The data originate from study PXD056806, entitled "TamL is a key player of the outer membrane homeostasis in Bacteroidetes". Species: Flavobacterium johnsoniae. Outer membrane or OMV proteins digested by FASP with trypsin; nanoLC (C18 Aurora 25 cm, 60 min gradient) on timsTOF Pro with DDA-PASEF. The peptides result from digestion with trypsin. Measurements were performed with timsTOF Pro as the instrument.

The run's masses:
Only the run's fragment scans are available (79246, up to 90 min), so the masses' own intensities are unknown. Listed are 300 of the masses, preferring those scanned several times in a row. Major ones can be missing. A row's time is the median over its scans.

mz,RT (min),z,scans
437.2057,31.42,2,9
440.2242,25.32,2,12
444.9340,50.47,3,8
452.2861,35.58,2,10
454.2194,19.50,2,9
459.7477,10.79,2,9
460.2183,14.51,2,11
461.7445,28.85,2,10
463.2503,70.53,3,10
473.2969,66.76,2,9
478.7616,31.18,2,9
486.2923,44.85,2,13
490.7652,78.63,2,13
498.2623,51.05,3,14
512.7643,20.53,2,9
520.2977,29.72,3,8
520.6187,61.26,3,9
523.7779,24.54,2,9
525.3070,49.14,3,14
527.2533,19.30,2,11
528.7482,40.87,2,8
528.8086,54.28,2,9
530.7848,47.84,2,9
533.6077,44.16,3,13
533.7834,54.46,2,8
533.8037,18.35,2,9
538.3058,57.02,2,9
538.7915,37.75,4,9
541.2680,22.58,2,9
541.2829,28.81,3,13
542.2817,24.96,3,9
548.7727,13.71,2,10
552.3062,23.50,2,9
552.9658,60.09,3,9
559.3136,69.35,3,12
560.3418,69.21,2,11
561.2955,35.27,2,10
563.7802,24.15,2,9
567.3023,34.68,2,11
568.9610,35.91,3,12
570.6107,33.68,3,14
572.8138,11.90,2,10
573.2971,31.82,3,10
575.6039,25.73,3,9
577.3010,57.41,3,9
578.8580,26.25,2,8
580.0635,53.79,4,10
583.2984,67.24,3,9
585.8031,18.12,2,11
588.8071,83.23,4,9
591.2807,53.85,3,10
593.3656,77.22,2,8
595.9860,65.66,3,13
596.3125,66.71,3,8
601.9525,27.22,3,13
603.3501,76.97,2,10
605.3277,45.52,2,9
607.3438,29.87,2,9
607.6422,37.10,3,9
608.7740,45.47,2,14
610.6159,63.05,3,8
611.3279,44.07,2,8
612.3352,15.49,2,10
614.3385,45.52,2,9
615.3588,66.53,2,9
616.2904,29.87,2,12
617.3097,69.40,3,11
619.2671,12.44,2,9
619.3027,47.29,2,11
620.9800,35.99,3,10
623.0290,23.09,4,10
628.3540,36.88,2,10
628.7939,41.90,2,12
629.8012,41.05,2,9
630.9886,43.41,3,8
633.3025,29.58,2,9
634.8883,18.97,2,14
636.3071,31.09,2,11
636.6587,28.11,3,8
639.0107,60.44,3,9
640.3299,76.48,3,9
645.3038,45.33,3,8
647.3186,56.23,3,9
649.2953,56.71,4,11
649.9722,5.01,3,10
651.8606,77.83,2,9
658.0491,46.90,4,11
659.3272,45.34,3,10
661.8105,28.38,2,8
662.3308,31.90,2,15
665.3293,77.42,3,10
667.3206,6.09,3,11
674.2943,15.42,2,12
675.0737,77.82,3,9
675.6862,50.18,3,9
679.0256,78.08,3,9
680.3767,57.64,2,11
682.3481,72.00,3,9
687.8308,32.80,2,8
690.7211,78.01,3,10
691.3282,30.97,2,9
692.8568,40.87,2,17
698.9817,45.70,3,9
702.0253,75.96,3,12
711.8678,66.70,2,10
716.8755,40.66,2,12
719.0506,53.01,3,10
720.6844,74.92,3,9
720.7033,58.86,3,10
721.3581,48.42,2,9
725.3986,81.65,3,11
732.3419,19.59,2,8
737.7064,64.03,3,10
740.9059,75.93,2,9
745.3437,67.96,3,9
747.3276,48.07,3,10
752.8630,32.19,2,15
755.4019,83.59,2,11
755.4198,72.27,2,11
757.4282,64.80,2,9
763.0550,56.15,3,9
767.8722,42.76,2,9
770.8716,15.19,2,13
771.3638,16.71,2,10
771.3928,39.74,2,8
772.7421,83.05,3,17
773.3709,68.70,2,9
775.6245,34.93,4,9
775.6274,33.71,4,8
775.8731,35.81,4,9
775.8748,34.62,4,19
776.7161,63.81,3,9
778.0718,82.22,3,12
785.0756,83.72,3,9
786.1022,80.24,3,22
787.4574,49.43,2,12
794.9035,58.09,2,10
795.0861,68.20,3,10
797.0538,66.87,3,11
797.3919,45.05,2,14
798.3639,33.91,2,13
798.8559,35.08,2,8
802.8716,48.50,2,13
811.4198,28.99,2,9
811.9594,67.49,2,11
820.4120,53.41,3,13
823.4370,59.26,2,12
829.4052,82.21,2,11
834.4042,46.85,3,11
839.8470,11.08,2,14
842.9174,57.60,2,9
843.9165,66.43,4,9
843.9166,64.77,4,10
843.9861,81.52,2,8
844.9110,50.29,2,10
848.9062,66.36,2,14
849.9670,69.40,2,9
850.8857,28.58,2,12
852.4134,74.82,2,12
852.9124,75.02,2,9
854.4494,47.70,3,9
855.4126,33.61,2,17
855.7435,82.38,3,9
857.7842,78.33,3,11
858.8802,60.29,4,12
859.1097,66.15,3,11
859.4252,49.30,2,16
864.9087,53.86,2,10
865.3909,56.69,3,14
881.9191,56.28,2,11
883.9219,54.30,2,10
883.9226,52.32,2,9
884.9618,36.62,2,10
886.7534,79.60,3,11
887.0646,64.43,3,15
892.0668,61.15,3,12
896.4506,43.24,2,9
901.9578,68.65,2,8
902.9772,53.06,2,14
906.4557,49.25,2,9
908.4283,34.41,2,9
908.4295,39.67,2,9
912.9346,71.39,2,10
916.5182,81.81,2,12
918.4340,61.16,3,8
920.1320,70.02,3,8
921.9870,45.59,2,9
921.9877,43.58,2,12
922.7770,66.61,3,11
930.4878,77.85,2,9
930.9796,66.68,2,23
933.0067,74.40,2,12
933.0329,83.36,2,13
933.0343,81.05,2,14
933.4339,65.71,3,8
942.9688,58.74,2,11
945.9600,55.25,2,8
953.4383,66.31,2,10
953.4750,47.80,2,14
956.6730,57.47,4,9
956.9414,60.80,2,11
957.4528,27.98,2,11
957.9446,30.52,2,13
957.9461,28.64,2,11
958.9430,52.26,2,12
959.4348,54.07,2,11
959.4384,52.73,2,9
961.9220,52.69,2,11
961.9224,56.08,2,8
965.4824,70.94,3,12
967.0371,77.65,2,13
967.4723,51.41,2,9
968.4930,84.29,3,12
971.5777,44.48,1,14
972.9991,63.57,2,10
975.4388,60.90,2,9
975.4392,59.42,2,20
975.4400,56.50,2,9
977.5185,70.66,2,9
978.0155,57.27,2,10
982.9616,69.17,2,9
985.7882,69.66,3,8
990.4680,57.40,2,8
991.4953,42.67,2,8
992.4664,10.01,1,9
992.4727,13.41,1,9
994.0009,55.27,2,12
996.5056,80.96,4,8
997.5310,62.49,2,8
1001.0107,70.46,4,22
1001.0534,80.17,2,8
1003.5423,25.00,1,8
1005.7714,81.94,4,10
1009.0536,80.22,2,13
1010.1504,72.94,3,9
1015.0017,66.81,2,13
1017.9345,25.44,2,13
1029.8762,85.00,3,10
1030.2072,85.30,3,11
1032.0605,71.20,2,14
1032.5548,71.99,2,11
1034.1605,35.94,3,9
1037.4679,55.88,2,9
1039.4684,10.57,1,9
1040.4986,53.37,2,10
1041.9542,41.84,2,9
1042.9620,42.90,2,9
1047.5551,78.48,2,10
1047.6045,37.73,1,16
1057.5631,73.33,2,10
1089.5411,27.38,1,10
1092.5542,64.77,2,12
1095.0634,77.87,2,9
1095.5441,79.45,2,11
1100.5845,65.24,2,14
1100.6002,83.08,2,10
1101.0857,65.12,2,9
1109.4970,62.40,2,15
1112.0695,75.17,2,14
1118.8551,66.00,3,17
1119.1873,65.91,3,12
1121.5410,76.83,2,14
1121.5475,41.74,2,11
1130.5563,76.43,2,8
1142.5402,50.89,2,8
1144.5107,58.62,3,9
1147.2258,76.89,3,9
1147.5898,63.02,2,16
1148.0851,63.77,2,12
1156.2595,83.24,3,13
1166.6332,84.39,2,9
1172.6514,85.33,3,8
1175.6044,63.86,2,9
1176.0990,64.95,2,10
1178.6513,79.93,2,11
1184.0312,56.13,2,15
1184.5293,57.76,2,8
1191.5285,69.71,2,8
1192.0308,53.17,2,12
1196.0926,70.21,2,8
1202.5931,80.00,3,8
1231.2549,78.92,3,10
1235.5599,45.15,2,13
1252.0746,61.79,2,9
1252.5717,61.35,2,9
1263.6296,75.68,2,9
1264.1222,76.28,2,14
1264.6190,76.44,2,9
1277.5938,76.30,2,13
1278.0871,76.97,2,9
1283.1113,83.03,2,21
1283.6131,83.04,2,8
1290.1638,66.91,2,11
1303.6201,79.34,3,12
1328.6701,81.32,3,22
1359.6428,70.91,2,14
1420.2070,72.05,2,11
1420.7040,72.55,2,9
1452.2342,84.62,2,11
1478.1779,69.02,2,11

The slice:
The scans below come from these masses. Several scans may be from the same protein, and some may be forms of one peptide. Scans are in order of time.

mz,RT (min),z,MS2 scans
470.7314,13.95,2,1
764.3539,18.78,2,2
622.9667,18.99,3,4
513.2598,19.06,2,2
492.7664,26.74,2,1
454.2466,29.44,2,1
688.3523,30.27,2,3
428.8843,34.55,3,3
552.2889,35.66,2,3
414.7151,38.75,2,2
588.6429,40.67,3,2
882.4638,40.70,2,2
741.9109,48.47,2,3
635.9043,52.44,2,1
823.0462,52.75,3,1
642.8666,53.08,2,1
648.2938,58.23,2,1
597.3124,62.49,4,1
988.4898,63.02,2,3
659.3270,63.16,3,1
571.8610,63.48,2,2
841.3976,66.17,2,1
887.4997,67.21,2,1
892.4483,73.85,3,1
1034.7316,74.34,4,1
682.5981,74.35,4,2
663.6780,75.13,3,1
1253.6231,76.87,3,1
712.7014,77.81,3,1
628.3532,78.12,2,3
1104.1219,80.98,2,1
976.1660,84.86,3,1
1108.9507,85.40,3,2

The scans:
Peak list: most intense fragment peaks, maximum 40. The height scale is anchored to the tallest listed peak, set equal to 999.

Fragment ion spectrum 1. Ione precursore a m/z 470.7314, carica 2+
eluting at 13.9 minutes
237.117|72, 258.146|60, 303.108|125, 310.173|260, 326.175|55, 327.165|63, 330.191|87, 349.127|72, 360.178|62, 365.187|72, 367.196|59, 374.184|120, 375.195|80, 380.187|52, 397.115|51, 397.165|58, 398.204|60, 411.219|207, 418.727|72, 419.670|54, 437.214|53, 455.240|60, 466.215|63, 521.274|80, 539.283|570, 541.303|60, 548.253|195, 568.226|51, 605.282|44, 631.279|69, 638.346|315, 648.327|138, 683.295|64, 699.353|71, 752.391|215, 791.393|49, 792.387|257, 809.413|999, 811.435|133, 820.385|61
Marked peaks: y2 +YK 310.17; y3 +T 411.22; y5 +AG 539.28; y6 +V 638.35; y7 +N 752.39; y8 +G 809.41; b3 +MGN 303.11; b7 631.28; y5-H2O 521.27; y8-H2O 791.39; y8-NH3 792.39
Interpretation: MGNVAGTYK
Confidence: very strong
Also possible: none

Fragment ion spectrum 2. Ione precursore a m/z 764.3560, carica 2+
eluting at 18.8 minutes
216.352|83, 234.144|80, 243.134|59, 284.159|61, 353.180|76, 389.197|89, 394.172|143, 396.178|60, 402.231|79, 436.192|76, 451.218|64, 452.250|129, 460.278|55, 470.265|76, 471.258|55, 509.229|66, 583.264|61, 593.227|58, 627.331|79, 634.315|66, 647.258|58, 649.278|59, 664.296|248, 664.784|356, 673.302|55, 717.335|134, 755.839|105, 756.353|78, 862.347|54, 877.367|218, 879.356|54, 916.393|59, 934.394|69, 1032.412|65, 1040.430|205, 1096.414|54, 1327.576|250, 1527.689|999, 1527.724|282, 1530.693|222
Marked peaks: y2 +SK 234.14; y3 +C(+57.02) 394.17; y6 +SHV 717.34; y7 +C(+57.02) 877.37; y8 +Y 1040.43; y11 +TSV 1327.58; y11 2+ 664.30; b3-H2O 284.16; b5-H2O 470.27; b9-H2O 2+ 509.23; precursor-NH3 2+ 755.84; precursor 1527.69; int(TSVY) 451.22
Interpretation: TVTSVYC(+57.02)SHVC(+57.02)SK
Confidence: strong
Also possible: none

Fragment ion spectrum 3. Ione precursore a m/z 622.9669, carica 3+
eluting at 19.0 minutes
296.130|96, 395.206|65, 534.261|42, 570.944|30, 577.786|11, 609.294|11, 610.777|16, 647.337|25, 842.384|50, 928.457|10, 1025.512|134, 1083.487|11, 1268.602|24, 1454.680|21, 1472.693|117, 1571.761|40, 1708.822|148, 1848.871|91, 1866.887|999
Marked peaks: y5 534.26; y6 +I 647.34; y9 +GSH 928.46; y10 +P 1025.51; y11 2+ +E 577.79; y12 +N 1268.60; y14 +GF 1472.69; y15 +V 1571.76; y16 +H 1708.82; b3 +TGH 296.13; b4 +V 395.21; b8 842.38; b11 +PGS 1083.49; b12 2+ +H 610.78; y14-H2O 1454.68; precursor 1866.89
Interpretation: TGHVGFNEPGSHINSGTR
Confidence: very strong
Also possible: none

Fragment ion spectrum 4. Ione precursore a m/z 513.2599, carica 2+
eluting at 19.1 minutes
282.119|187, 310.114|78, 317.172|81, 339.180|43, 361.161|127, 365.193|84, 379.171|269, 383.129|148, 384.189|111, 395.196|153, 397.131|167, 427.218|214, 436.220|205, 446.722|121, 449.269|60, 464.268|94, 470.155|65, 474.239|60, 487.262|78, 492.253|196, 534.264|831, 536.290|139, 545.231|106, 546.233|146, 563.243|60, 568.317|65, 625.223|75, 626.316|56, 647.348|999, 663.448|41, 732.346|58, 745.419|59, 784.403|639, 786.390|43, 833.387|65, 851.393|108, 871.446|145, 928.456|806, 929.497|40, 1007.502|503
Compared with scan 3, this peptide measures about 841.37 Da lighter. Recurring here: that scan's y5, y6 and y9.
Marked peaks: y5 534.26; y6 +I 647.35; y7 +H 784.40; y8 +S 871.45; y8 2+ 436.22; y9 +G 928.46; b4 379.17; b5 +I 492.25; b9 851.39; y7-NH3 2+ 384.19; y8-H2O 2+ 427.22; b4-H2O 361.16; b5-H2O 474.24; b8-H2O 732.35; b9-H2O 833.39; int(GSH) 282.12; int(HIN) 365.19
Interpretation: PGSHINSGTR
Confidence: very strong
Also possible: none

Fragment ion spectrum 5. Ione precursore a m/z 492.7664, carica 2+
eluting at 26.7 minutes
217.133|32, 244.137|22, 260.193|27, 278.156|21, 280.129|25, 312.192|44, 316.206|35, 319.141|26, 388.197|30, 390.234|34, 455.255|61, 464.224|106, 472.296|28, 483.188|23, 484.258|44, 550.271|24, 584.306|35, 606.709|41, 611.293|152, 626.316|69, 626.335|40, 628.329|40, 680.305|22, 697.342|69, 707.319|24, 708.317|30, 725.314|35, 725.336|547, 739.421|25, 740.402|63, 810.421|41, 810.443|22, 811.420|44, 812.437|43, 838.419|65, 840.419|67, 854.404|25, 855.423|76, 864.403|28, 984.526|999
Marked peaks: y2 +IK 260.19; b2 +RS 244.14; b4 +YG 464.22; b5 +F 611.29; b6 +N 725.34; b7 +I 838.42; b6-H2O 707.32; a6 697.34; a7 810.42; precursor-NH3 2+ 484.26; precursor 984.53; int(GFN) 319.14
Interpretation: RSYGFNIK
Confidence: strong
Also possible: none

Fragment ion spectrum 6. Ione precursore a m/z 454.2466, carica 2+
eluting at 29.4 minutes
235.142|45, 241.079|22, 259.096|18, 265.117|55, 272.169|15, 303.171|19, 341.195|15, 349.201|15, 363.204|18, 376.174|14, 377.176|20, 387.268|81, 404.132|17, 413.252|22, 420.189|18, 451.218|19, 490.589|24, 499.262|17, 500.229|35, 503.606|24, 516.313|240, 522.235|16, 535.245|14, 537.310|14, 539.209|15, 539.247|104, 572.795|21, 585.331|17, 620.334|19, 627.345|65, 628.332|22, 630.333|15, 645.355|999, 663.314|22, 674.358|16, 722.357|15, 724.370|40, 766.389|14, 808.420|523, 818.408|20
Marked peaks: y3 +LVR 387.27; y4 +E 516.31; y5 +E 645.36; y6 +Y 808.42; y5-H2O 627.35; y5-NH3 628.33; a2 235.14
Interpretation: VYEELVR
Confidence: very strong
Also possible: none

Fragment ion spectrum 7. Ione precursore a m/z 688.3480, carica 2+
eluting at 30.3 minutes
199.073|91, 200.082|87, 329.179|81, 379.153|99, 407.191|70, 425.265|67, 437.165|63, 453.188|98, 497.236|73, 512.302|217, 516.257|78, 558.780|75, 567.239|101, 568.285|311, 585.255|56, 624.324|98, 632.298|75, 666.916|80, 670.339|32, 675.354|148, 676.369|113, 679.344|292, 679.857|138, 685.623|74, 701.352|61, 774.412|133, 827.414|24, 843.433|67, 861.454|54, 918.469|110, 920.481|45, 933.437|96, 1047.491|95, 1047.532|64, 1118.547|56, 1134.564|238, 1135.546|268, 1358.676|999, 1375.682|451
Marked peaks: y3 +HIR 425.27; y4 +S 512.30; y5 +Y 675.35; y6 +V 774.41; y7 +S 861.45; y8 +G 918.47; y9 +E 1047.53; y10 +S 1134.56; y11 2+ +I 624.32; b3 +QIS 329.18; b7 701.35; y7-H2O 843.43; y10-H2O 2+ 558.78; b5-H2O 497.24; b6-NH3 585.26; b9-H2O 933.44; precursor-H2O 2+ 679.34; int(GSVY) 407.19
Interpretation: QISEGSVYSHIR
Confidence: very strong
Also possible: none

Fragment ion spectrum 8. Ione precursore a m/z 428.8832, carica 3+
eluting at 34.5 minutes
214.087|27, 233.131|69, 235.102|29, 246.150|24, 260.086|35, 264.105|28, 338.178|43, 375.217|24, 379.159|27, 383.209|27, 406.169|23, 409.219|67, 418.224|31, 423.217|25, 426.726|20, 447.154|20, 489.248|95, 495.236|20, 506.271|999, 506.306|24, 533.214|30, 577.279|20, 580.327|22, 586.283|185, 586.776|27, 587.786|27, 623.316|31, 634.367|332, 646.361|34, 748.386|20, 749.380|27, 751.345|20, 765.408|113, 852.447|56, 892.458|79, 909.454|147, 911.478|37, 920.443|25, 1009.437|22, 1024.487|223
Marked peaks: y3 +YAR 409.22; y4 +P 506.27; y5 +K 634.37; y6 +M 765.41; y6 2+ 383.21; y7 +S 852.45; y7 2+ 426.73; y8 +G 909.45; y9 +D 1024.49; y10 2+ +F 586.28; y4-NH3 489.25; y6-NH3 748.39; y10-H2O 2+ 577.28; precursor-NH3 3+ 423.22; int(DGS) 260.09
Interpretation: IFDGSMKPYAR
Confidence: very strong
Also possible: none

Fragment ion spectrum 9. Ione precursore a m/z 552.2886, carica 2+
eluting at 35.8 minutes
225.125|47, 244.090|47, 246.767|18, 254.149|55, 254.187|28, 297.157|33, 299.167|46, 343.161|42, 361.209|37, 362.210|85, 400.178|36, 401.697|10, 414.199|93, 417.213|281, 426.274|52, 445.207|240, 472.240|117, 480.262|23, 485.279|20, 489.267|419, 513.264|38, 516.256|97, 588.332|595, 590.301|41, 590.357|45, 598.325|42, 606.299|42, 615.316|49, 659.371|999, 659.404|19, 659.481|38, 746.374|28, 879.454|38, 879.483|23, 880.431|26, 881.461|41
Marked peaks: y3 +DVK 361.21; y4 +Q 489.27; y5 +V 588.33; y6 +A 659.37; y8 +GY 879.45; b2 +(-18.01)-EL 225.13; b4 +GY 445.21; b6 +AV 615.32; y4-NH3 472.24; a3 254.15; a4 417.21; int(VQD) 343.16; int(AVQD) 414.20
Interpretation: (-18.01)-ELGYAVQDVK
Confidence: moderate
Also possible: none

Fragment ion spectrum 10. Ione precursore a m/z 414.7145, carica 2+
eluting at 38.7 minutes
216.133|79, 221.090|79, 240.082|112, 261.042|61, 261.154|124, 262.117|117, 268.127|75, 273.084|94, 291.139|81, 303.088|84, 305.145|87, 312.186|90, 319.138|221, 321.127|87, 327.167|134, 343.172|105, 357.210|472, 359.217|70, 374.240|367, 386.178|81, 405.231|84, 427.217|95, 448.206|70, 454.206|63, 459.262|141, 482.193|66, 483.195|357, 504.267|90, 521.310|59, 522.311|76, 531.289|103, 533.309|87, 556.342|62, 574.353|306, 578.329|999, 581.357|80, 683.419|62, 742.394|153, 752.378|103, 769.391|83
Marked peaks: y3 +NIK 374.24; y4 +F 521.31; y4 2+ 261.15; y5 +G 578.33; y3-NH3 357.21; int(GFN) 319.14
Interpretation: SYGFNIK
Confidence: very weak
Also possible: none

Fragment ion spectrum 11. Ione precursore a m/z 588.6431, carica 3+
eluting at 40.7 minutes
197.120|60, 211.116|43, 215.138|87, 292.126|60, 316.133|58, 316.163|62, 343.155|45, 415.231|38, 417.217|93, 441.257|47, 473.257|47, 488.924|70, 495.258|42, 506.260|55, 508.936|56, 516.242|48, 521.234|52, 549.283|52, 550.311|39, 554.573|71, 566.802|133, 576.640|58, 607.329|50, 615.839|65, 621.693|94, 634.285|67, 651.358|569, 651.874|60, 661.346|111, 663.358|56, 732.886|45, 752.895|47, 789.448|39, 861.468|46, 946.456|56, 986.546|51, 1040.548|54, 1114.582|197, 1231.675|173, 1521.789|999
Marked peaks: y6 661.35; y7 +K 789.45; y11 2+ 615.84; y12 2+ +A 651.36; y13 2+ +Y 732.89; y13 3+ 488.92; y14 +G 1521.79; y10-NH3 1114.58; y11-NH3 2+ 607.33; y14-NH3 2+ 752.90; b5-H2O 516.24; a2 215.14
Interpretation: ELGYAVQDVKGEQLSK
Confidence: strong
Also possible: none

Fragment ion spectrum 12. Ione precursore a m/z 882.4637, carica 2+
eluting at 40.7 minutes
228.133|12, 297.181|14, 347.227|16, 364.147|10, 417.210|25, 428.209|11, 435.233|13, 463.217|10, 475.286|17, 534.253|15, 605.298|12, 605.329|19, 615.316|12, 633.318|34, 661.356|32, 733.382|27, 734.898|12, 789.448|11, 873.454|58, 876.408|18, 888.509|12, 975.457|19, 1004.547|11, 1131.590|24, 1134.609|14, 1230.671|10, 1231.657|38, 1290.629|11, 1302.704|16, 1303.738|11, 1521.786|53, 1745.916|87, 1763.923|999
Same neutral mass as scan 11, at another charge and at about the same time. Shared peaks include scan 11's y6, y7 and y14.
Marked peaks: y3 +LSK 347.23; y4 +Q 475.29; y6 +GE 661.36; y7 +K 789.45; y8 +V 888.51; y10 +QD 1131.59; y11 +V 1230.67; y14 +GYA 1521.79; b4 463.22; b5 +A 534.25; b6 +V 633.32; b8 +QD 876.41; b6-H2O 615.32; a6 605.33; precursor-H2O 2+ 873.45; precursor 1763.92
Interpretation: ELGYAVQDVKGEQLSK
Confidence: very strong
Also possible: none

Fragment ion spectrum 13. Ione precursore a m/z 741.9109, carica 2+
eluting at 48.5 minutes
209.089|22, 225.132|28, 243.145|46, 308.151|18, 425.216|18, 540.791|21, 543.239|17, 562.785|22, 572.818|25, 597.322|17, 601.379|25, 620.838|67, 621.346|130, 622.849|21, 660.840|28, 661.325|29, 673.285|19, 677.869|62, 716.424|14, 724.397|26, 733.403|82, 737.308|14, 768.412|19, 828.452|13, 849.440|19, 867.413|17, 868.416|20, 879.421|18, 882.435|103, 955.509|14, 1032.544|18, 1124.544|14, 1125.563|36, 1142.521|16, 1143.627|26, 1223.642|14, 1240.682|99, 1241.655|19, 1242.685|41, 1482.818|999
Marked peaks: y6 716.42; y10 1143.63; y11 +P 1240.68; y11 2+ 620.84; y12 2+ +N 677.87; b2 +KN 243.15; b8 882.44; b10 +IE 1124.54; b10 2+ 562.79; y8-H2O 955.51; y11-NH3 1223.64; b2-H2O 225.13; b6-NH3 621.35; precursor-NH3 2+ 733.40; precursor 1482.82
Interpretation: KNPLGQEDIEIVK
Confidence: very strong
Also possible: none

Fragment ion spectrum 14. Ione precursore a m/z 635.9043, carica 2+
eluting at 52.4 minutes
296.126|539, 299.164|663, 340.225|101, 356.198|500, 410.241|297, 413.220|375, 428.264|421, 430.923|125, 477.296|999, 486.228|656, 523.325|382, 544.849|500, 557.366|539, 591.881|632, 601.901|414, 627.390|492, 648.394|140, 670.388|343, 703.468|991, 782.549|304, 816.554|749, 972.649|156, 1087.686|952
Marked peaks: y4 477.30; y6 +LI 703.47; y7 +I 816.55; y9 +GV 972.65; b4 356.20; y11-NH3 2+ 591.88; precursor-NH3 2+ 627.39
Interpretation: ALNGVILITTKK
Confidence: strong
Also possible: none

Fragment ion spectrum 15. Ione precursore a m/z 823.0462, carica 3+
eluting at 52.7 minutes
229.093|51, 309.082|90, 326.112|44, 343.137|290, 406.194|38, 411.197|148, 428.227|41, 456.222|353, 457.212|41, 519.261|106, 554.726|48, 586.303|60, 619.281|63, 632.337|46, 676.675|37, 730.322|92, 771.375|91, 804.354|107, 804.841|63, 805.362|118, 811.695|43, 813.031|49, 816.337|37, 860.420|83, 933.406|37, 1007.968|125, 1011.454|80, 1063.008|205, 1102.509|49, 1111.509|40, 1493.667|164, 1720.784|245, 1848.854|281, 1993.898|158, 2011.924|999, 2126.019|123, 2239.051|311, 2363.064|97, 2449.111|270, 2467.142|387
Marked peaks: y5 586.30; y7 +AN 771.38; y10 +TTE 1102.51; y13 +PYM 1493.67; y14 2+ +N 804.35; y15 +L 1720.78; y16 +Q 1848.85; y17 +Y 2011.92; y18 2+ +I 1063.01; y19 +N 2239.05; b2 +NN 229.09; b3 +N 343.14; b4 +I 456.22; b5 +Y 619.28; b7 +QL 860.42; y17-H2O 1993.90; y19-NH3 2+ 1111.51; b3-NH3 326.11; b6-NH3 730.32; a4 428.23; precursor 2467.14
Interpretation: NNNIYQLNPYMTTEANHNTSK
Confidence: very strong
Also possible: none

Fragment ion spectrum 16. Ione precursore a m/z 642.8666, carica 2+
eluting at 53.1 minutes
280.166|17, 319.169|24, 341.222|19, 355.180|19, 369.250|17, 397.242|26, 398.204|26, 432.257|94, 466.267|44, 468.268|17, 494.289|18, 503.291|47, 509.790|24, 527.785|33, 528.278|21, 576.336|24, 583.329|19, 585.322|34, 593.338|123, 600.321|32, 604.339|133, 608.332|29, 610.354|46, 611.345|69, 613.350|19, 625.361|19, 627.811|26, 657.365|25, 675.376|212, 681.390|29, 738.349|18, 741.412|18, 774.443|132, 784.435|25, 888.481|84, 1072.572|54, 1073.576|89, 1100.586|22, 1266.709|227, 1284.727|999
Marked peaks: y3 +SGR 319.17; y4 +L 432.26; y5 +A 503.29; y6 +T 604.34; y7 +A 675.38; y8 +V 774.44; y9 +N 888.48; y11 +T(-18.01)T 1072.57; b4 397.24; b6 +NV 610.35; b7 +A 681.39; y7-H2O 657.37; y11-H2O 2+ 527.79; y11-NH3 2+ 528.28; a4 369.25; precursor 1284.73; int(T(-18.01)TNV) 398.20
Interpretation: VIT(-18.01)TNVATALSGR
Confidence: weak
Also possible: VITT(-18.01)NVATALSGR (weak)
Same sequence; the site is what is uncertain.

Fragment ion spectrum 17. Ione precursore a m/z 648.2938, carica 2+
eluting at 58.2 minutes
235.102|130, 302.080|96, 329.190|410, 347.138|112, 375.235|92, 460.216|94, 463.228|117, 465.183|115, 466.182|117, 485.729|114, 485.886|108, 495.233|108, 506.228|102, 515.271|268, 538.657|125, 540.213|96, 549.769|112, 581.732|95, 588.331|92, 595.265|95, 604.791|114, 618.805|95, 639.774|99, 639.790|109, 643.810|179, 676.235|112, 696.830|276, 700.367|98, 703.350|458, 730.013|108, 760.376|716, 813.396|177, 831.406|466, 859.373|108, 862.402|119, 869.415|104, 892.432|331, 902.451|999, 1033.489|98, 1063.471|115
Marked peaks: y3 +PGR 329.19; y4 +W 515.27; y6 +ST 703.35; y7 +G 760.38; y8 +A 831.41; y9 +A 902.45; y10 +M 1033.49; b4 465.18; y8-H2O 813.40; precursor-NH3 2+ 639.79
Interpretation: DFMAAGSTWPGR
Confidence: very strong
Also possible: none

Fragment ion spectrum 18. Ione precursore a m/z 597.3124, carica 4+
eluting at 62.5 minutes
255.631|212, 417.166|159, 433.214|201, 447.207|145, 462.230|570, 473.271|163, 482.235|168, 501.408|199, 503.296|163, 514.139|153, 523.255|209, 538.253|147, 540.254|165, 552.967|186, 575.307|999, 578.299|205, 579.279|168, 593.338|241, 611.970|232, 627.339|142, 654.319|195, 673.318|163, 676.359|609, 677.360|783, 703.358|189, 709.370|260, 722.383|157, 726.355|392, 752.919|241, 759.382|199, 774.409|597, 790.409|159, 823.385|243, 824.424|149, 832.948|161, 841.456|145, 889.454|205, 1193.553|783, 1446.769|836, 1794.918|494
Marked peaks: y4 462.23; y5 +I 575.31; y6 +T 676.36; y18 3+ 677.36; b13 1446.77; b14 2+ +T 774.41; b16-NH3 1794.92
Interpretation: NKNSIISLHPDINTYTISEAR
Confidence: weak
Also possible: NKNSILSLHPDINTYTISEAR (weak)
These differ only by I and L, which have the same mass.

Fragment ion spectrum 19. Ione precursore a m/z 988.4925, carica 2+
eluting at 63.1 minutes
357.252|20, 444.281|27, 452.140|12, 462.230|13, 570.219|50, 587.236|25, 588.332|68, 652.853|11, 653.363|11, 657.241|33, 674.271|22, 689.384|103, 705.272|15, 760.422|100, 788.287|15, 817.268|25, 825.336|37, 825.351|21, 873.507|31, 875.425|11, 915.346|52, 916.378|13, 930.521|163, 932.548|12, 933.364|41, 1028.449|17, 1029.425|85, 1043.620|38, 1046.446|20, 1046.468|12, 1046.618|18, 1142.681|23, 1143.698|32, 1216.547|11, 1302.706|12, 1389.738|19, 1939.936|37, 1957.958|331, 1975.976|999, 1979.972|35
Marked peaks: y3 +PIK 357.25; y4 +S 444.28; y6 +GS 588.33; y7 +T 689.38; y8 +A 760.42; y9 +L 873.51; y10 +G 930.52; y11 +L 1043.62; y12 +V 1142.68; y13 +C(+57.02) 1302.71; y14 +S 1389.74; b5 587.24; b6 +S 674.27; b8 +C(+57.02)V 933.36; b9 +L 1046.45; b11 +GL 1216.55; b5-NH3 570.22; b6-NH3 657.24; b7-NH3 817.27; b8-H2O 915.35; b9-H2O 1028.45; b9-NH3 1029.43; precursor 1975.98
Interpretation: QTNNESC(+57.02)VLGLATGSSPIK
Confidence: very strong
Also possible: none

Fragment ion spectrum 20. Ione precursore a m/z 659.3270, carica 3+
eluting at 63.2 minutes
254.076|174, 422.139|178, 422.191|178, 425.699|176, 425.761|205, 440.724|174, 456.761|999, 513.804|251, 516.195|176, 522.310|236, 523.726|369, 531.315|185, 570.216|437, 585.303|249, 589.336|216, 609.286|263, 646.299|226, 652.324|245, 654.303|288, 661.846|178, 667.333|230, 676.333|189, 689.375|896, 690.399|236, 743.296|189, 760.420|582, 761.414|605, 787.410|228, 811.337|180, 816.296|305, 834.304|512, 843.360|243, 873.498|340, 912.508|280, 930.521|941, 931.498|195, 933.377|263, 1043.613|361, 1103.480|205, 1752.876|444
Same neutral mass as scan 19, at another charge and at about the same time. Recurring here: scan 19's b8, y7, y8, y9, y10 and y11.
Marked peaks: y5 531.32; y7 +TG 689.38; y8 +A 760.42; y9 +L 873.50; y10 +G 930.52; y11 +L 1043.61; y11 2+ 522.31; b7 834.30; b8 +V 933.38; b10 +LG 1103.48; y10-H2O 912.51; y10-H2O 2+ 456.76; y11-NH3 2+ 513.80; b5-NH3 570.22; b7-H2O 816.30
Interpretation: QTNNESC(+57.02)VLGLATGSSPIK
Confidence: strong
Also possible: none

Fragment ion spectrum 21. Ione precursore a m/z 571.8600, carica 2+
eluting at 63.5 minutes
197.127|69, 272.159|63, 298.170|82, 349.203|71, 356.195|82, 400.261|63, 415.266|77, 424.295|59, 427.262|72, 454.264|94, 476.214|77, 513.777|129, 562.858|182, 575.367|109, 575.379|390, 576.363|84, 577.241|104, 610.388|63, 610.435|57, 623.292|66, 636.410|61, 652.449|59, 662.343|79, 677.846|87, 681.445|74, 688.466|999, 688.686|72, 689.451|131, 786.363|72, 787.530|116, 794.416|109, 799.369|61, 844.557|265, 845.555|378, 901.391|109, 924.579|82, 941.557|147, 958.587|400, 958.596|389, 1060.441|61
Relative to scan 14, this peptide measures about 128.09 Da lighter. Recurring here: that scan's b4. Moved by the same mass: that scan's y4 to 349.20 (y3 here), y6 to 575.38 (y5 here), y7 to 688.47 (y6 here), y9 to 844.56 (y8 here).
Marked peaks: y3 +TTK 349.20; y5 +LI 575.38; y6 +I 688.47; y7 +V 787.53; y8 +G 844.56; y9 +N 958.60; b4 356.20; b7 +VIL 681.45; y9-NH3 941.56; precursor-H2O 2+ 562.86
Interpretation: ALNGVILITTK
Confidence: very strong
Also possible: none

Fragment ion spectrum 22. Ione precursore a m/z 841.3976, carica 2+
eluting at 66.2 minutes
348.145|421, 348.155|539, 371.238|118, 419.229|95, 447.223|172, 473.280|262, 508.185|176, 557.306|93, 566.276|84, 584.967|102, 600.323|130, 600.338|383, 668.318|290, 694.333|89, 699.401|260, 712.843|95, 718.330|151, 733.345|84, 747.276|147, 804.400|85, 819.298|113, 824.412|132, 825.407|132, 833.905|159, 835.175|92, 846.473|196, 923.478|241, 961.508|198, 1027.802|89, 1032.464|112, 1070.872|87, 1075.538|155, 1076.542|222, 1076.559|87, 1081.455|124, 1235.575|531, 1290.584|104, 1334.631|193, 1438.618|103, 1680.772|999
Marked peaks: y6 600.34; y7 +V 699.40; y8 +F 846.47; y9 +D 961.51; y10 +N 1075.54; y11 +C(+57.02) 1235.58; y12 +V 1334.63; b3 +FAE 348.16; b4 +V 447.22; b13 1438.62; b7-NH3 819.30; a4 419.23
Interpretation: FAEVC(+57.02)NDFVGADLPK
Confidence: very strong
Also possible: none

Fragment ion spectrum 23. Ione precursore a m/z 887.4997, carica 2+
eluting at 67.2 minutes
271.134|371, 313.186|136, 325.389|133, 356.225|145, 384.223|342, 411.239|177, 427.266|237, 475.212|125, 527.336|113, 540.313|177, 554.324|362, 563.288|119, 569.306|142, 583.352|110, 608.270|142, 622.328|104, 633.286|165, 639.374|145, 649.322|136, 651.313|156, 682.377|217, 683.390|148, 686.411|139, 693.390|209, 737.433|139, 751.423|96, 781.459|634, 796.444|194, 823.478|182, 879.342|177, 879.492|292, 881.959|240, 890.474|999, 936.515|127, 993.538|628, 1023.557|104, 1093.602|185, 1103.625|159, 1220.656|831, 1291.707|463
Marked peaks: y7 751.42; y8 +Q 879.49; y9 +G 936.52; y10 +G 993.54; y12 +QV 1220.66; y13 +A 1291.71; y17 2+ 823.48; b5 384.22; b7 +VA 554.32; b8 +Q 682.38; b9 +V 781.46; b12 +GGQ 1023.56; int(GAAI) 313.19
Interpretation: AGAAIVAQVGGQYGTIIGK
Confidence: very strong
Also possible: none

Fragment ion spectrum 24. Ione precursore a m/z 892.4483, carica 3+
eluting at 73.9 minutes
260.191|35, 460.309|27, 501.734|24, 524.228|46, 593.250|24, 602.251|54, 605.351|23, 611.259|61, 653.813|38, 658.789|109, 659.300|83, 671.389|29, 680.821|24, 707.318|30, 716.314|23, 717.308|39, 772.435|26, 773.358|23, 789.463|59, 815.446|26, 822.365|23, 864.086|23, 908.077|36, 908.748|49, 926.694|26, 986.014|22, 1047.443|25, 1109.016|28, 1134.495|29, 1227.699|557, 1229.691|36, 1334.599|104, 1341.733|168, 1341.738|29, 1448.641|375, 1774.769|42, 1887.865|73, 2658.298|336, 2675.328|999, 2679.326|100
Marked peaks: y4 460.31; y7 +ESL 789.46; y11 1227.70; y12 +N 1341.74; y19 2+ 986.01; b10 1047.44; b10 2+ 524.23; b11 +S 1134.50; b12 2+ +S 611.26; b13 +I 1334.60; b14 +N 1448.64; b15 2+ +P 773.36; y7-NH3 772.44; y11-H2O 2+ 605.35; b12-H2O 2+ 602.25; b13-H2O 2+ 658.79; b13-NH3 2+ 659.30; b14-NH3 2+ 716.31; precursor 2675.33
Interpretation: FDGRDNGDGISSINPNNIESLTVLK
Confidence: strong
Also possible: none

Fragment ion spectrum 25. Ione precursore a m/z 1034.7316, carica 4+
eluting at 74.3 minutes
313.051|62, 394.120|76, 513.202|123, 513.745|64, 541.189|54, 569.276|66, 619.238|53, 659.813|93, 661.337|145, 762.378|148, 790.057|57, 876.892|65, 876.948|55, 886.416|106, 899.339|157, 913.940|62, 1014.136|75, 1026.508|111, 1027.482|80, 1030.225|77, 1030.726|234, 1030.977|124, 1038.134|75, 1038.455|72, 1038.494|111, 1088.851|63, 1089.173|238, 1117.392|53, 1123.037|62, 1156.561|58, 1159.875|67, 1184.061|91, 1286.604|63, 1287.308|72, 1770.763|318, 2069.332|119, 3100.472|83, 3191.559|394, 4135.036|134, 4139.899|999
Marked peaks: y6 661.34; y7 +T 762.38; y9 +YT 1026.51; y9 2+ 513.75; y32 3+ 1156.56; y35 3+ +DFQ 1286.60; b3 +YDD 394.12; b4 +F 541.19; b7 +QTE 899.34; b16 1770.76; b16-H2O 2+ 876.89; a4 513.20; precursor-H2O 4+ 1030.23
Interpretation: YDDFQTEYGSGSHGILPDPSKAPNEIYQYTTSSWGPK
Confidence: strong
Also possible: none

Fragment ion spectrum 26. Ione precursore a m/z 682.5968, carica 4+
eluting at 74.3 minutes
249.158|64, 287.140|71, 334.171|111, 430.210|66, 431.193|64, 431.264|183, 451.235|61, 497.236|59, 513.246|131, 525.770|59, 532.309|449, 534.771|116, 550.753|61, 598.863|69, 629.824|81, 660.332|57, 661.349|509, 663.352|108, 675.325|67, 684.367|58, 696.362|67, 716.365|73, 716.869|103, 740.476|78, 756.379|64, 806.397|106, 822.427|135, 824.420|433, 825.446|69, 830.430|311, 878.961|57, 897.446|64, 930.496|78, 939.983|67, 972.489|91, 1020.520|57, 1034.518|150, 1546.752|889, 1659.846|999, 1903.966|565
Marked peaks: y4 431.26; y5 +T 532.31; y6 +E 661.35; y7 +Y 824.42; y9 2+ +PF 534.77; b3 +YIG 334.17; b9 1034.52; b12 2+ +HFL 716.37; b13 +D 1546.75; b14 +L 1659.85; b14 2+ 830.43; b15 2+ +P 878.96; b16 +F 1903.97; y7-H2O 806.40; y9-H2O 2+ 525.77; y12-H2O 2+ 696.36; a2 249.16; int(HFLD) 513.25; b12 2+ iso1 716.87
Interpretation: YIGLKDENTHFLDLPFYETGQVK
Confidence: strong
Also possible: none

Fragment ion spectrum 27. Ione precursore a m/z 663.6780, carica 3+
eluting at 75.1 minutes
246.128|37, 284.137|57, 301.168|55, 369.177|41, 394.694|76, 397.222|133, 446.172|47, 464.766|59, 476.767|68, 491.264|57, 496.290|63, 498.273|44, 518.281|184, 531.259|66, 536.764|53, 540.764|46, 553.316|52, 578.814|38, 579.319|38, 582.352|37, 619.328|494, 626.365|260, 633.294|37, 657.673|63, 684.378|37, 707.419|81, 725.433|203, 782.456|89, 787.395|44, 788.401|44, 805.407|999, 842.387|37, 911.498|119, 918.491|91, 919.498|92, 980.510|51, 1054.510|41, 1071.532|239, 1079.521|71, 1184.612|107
Marked peaks: y4 518.28; y5 +T 619.33; y6 +W 805.41; y7 +I 918.49; b5 626.37; b6 +V 725.43; b7 +G 782.46; b8 +E 911.50; b9 +C(+57.02) 1071.53; b10 +I 1184.61; y6-H2O 787.40; y6-NH3 2+ 394.69; b6-H2O 707.42; b9-NH3 1054.51; precursor-H2O 3+ 657.67; int(PW) 284.14; int(PWL) 397.22; int(VGEC(+57.02)) 446.17; int(PWLV) 496.29; int(TPWL) 498.27; int(PWLVG) 553.32; y6-H2O iso1 788.40; y7 iso1 919.50
Interpretation: KTPWLVGEC(+57.02)IWTEELK
Confidence: very strong
Also possible: none

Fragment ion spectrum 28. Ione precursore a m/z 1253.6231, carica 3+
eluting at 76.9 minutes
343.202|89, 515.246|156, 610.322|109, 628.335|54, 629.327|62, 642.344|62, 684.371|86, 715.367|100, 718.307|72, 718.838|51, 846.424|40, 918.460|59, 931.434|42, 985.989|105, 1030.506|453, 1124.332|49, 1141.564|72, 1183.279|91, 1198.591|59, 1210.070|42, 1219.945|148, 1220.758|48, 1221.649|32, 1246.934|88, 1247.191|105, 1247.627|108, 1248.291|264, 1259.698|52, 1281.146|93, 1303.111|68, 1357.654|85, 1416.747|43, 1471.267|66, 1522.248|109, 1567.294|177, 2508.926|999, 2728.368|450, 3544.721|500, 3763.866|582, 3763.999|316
Marked peaks: y25 2728.37; y28 2+ +SEV 1522.25; b3 +TIQ 343.20; b5 +GD 515.25; b6 +I 628.34; b7 +S 715.37; b9 +SE 931.43; b10 +V 1030.51; b12 +PA 1198.59; b6-H2O 610.32; precursor-NH3 3+ 1247.63
Interpretation: TIQGDISSEVPATFLQNHPNATFVLDQSAASELTR with an M+1 precursor
Confidence: weak
Also possible: none

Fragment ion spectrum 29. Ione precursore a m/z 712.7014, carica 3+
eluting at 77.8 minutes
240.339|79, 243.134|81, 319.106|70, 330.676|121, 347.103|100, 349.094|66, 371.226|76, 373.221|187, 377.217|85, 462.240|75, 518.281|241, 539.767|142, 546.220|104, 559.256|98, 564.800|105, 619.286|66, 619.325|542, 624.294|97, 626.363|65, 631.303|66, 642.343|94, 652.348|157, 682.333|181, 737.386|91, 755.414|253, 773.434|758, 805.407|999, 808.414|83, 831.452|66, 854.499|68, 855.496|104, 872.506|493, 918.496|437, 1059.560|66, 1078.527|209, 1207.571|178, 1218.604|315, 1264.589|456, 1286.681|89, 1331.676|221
Relative to scan 27, this peptide measures about 147.07 Da heavier. Recurring here: that scan's y4, y5, y6 and y7. Shifted by that mass: scan 27's b5 to 773.43 (b6 here), b6 to 872.51 (b7 here), b9 to 1218.60 (b10 here), b10 to 1331.68 (b11 here).
Marked peaks: y4 518.28; y5 +T 619.33; y6 +W 805.41; y7 +I 918.50; y8 +C(+57.02) 1078.53; y8 2+ 539.77; y9 +E 1207.57; y10 +G 1264.59; y11 2+ +V 682.33; b3 +FKT 377.22; b5 2+ +PW 330.68; b6 +L 773.43; b7 +V 872.51; b10 +GEC(+57.02) 1218.60; b11 +I 1331.68; y3-H2O 371.23; y10-NH3 2+ 624.29; b5-H2O 642.34; b6-H2O 755.41; b7-H2O 854.50; int(EL) 243.13; int(GEC(+57.02)) 347.10; int(WTEE) 546.22
Interpretation: FKTPWLVGEC(+57.02)IWTEELK
Confidence: very strong
Also possible: none

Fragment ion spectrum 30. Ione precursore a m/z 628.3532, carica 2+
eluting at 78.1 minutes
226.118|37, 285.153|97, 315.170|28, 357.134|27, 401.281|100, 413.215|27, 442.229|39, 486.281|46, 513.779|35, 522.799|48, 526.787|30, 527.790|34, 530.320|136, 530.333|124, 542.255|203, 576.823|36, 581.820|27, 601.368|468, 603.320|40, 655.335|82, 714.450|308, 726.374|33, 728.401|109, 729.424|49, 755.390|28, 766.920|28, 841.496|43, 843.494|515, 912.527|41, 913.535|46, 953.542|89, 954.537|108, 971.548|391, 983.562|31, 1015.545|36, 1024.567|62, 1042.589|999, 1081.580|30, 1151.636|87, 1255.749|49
Marked peaks: y3 +LIR 401.28; y4 +E 530.33; y5 +A 601.37; y6 +I 714.45; y7 +E 843.49; y8 +Q 971.55; y8 2+ 486.28; y9 +A 1042.59; b3 +NVA 285.15; b4 +Q 413.22; b5 +E 542.26; b6 +I 655.34; b7 +A 726.37; b10 +ELI 1081.58; y8-H2O 953.54; y8-NH3 954.54; y9-H2O 1024.57; int(AQEI) 442.23
Interpretation: NVAQEIAELIR
Confidence: very strong
Also possible: none
Looks chimeric with: RLDFPVLAAPAVTFGDITEVPKR [z=4] - y6 729.42; b7 841.50; b8 912.53; b9 983.56

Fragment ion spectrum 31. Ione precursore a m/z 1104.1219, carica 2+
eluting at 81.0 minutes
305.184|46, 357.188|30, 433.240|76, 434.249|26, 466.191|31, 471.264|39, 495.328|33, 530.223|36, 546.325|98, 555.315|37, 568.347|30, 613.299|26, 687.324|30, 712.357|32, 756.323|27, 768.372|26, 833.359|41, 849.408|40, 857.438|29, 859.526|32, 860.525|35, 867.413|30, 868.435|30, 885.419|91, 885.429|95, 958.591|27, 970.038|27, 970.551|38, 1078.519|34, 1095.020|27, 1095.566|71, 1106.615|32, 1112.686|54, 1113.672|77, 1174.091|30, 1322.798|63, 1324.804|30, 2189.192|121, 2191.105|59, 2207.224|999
Marked peaks: y3 +GTK 305.18; y4 +Q 433.24; y5 +I 546.33; y8 +SII 859.53; y9 +V 958.59; y11 +PG 1112.69; y13 +PL 1322.80; b9 885.43; b11 +PL 1095.57; b9-H2O 867.41; a9 857.44; precursor 2207.22; y8 iso1 860.53
Interpretation: GLVSDQN(+0.98)GLPLPGVSIIIQGTK
Confidence: moderate
Also possible: GLVSDQ(+0.98)NGLPLPGVSIIIQGTK (very weak)
Same sequence; the site is what is uncertain.

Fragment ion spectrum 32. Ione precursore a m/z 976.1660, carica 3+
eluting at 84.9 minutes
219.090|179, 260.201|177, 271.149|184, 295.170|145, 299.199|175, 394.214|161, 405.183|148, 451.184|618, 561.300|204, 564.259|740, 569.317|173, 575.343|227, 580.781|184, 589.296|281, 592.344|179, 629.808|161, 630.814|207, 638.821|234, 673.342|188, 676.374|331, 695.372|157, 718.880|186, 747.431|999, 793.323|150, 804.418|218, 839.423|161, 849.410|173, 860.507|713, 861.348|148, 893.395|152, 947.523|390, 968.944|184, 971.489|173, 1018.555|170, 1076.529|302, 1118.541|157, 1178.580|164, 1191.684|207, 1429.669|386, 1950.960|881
Marked peaks: y2 +IK 260.20; y5 +ISD 575.34; y7 +AT 747.43; y8 +I 860.51; b4 451.18; b5 +I 564.26; b10 1076.53
Interpretation: ETGYIGLNDITVSEMNTDIIATISDIK
Confidence: strong
Also possible: none

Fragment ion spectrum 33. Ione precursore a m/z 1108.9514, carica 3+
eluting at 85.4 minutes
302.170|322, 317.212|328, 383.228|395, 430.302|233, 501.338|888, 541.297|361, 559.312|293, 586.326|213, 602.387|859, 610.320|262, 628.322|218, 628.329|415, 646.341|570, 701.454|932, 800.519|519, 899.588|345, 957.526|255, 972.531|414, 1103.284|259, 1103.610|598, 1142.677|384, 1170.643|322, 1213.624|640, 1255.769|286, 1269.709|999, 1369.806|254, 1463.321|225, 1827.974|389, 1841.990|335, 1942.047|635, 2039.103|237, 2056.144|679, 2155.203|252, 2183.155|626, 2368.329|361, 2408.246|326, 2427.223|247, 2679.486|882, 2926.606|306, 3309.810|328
Marked peaks: y3 +GIK 317.21; y4 +L 430.30; y5 +A 501.34; y6 +T 602.39; y7 +V 701.45; y8 +V 800.52; y9 +V 899.59; y11 +NE 1142.68; y12 +L 1255.77; y13 +N 1369.81; y17 1841.99; y19 +LT 2056.14; y20 +V 2155.20; y22 +NV 2368.33; y25 +PTI 2679.49; b3 +TVT 302.17; b6 +VGT 559.31; b7 +S 646.34; b10 +PTI 957.53; b12 +NV 1170.64; b13 +V 1269.71; b18 1827.97; b21 +QNL 2183.16; y19-NH3 2039.10; b4-H2O 383.23; b6-H2O 541.30; b7-H2O 628.33; b23-H2O 2408.25; precursor-NH3 3+ 1103.28; precursor-NH3 3+ iso1 1103.61
Interpretation: TVTVGTSPTINVVLTQDTQNLNEVVVTALGIK
Confidence: very strong
Also possible: none

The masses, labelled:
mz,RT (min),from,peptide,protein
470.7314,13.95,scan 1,MGNVAGTYK,"TonB-linked outer membrane protein, SusC/RagA family (A0A1M5IDF3)"
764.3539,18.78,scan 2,TVTSVYC(+57.02)SHVC(+57.02)SK,Bacteroides conjugative transposon transposase TnpA-like protein (A5FDV8)
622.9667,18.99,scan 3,TGHVGFNEPGSHINSGTR,nagB
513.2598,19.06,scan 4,PGSHINSGTR,nagB
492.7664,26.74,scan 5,RSYGFNIK,"TonB-linked outer membrane protein, SusC/RagA family (A0A1M5IDF3)"
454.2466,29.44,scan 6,VYEELVR,nagB
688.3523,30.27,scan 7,QISEGSVYSHIR,Bacteroides conjugative transposon transposase TnpA-like protein (A5FDV8)
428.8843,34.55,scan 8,IFDGSMKPYAR,"TonB-linked outer membrane protein, SusC/RagA family (A0A1M5IDF3)"
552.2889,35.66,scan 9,(-18.01)-ELGYAVQDVK (uncertain),"TonB-linked outer membrane protein, SusC/RagA family (A0A1M5IDF3), if the peptide is right"
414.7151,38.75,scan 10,SYGFNIK (only a guess),"TonB-linked outer membrane protein, SusC/RagA family (A0A1M5IDF3), if the peptide is right"
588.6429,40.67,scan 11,ELGYAVQDVKGEQLSK,"TonB-linked outer membrane protein, SusC/RagA family (A0A1M5IDF3)"
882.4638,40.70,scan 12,ELGYAVQDVKGEQLSK,"TonB-linked outer membrane protein, SusC/RagA family (A0A1M5IDF3)"
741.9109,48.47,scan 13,KNPLGQEDIEIVK,nagB
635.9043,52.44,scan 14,ALNGVILITTKK,"TonB-linked outer membrane protein, SusC/RagA family (A0A1M5IDF3)"
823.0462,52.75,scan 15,NNNIYQLNPYMTTEANHNTSK,"TonB-linked outer membrane protein, SusC/RagA family (A0A1M5IDF3)"
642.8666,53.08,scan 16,VIT(-18.01)TNVATALSGR (site uncertain),"TonB-linked outer membrane protein, SusC/RagA family (A0A1M5IDF3)"
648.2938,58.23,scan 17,DFMAAGSTWPGR,"TonB-linked outer membrane protein, SusC/RagA family (A0A1M5IDF3)"
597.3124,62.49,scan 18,NKNSIISLHPDINTYTISEAR (I or L uncertain),"TonB-linked outer membrane protein, SusC/RagA family (A0A1M5IDF3)"
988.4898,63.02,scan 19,QTNNESC(+57.02)VLGLATGSSPIK,nagB
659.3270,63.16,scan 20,QTNNESC(+57.02)VLGLATGSSPIK,nagB
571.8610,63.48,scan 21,ALNGVILITTK,"TonB-linked outer membrane protein, SusC/RagA family (A0A1M5IDF3)"
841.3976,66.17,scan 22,FAEVC(+57.02)NDFVGADLPK,nagB
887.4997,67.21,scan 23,AGAAIVAQVGGQYGTIIGK,"TonB-linked outer membrane protein, SusC/RagA family (A0A1M5IDF3)"
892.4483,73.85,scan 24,FDGRDNGDGISSINPNNIESLTVLK,"TonB-linked outer membrane protein, SusC/RagA family (A0A1M5IDF3)"
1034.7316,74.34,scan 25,YDDFQTEYGSGSHGILPDPSKAPNEIYQYTTSSWGPK,"TonB-linked outer membrane protein, SusC/RagA family (A0A1M5IDF3)"
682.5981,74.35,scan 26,YIGLKDENTHFLDLPFYETGQVK,nagB
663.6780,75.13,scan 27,KTPWLVGEC(+57.02)IWTEELK,nagB
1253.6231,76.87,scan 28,TIQGDISSEVPATFLQNHPNATFVLDQSAASELTR with an M+1 precursor (uncertain),"nagB, if the peptide is right"
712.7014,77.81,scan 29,FKTPWLVGEC(+57.02)IWTEELK,nagB
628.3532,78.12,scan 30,NVAQEIAELIR,nagB
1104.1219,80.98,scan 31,GLVSDQN(+0.98)GLPLPGVSIIIQGTK (site uncertain),"TonB-linked outer membrane protein, SusC/RagA family (A0A1M5IDF3)"
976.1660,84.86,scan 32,ETGYIGLNDITVSEMNTDIIATISDIK,"TonB-linked outer membrane protein, SusC/RagA family (A0A1M5IDF3)"
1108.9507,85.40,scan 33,TVTVGTSPTINVVLTQDTQNLNEVVVTALGIK,"TonB-linked outer membrane protein, SusC/RagA family (A0A1M5IDF3)"

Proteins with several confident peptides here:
- Scans 1, 5, 8, 11, 12, 14, 15, 16, 17, 18, 21, 23, 24, 25, 31, 32 and 33: 16 peptides of TonB-linked outer membrane protein, SusC/RagA family (SAMN05444388_10231, A0A1M5IDF3). These scans cover residues 22-43, 75-106, 111-139, 197-221, 233-244, 267-303, 314-324, 445-465, 470-478, 500-538, 785-805, 807-825 and 1048-1055 of its 1058 residues. Scans 9 and 10 may belong here too.
- Scans 2 and 7: 2 peptides of Bacteroides conjugative transposon transposase TnpA-like protein (Fjoh_3593, A5FDV8). These scans cover residues 19-31 and 143-154 of its 184 residues.
- Scans 3, 4, 6, 13, 19, 20, 22, 26, 27, 29 and 30: 10 peptides of Glucosamine-6-phosphate deaminase (nagB, A0A1M5J3R6). These scans cover residues 37-47, 50-75, 164-181, 272-288, 415-429 and 471-506 of its 642 residues. Scan 28 may belong here too.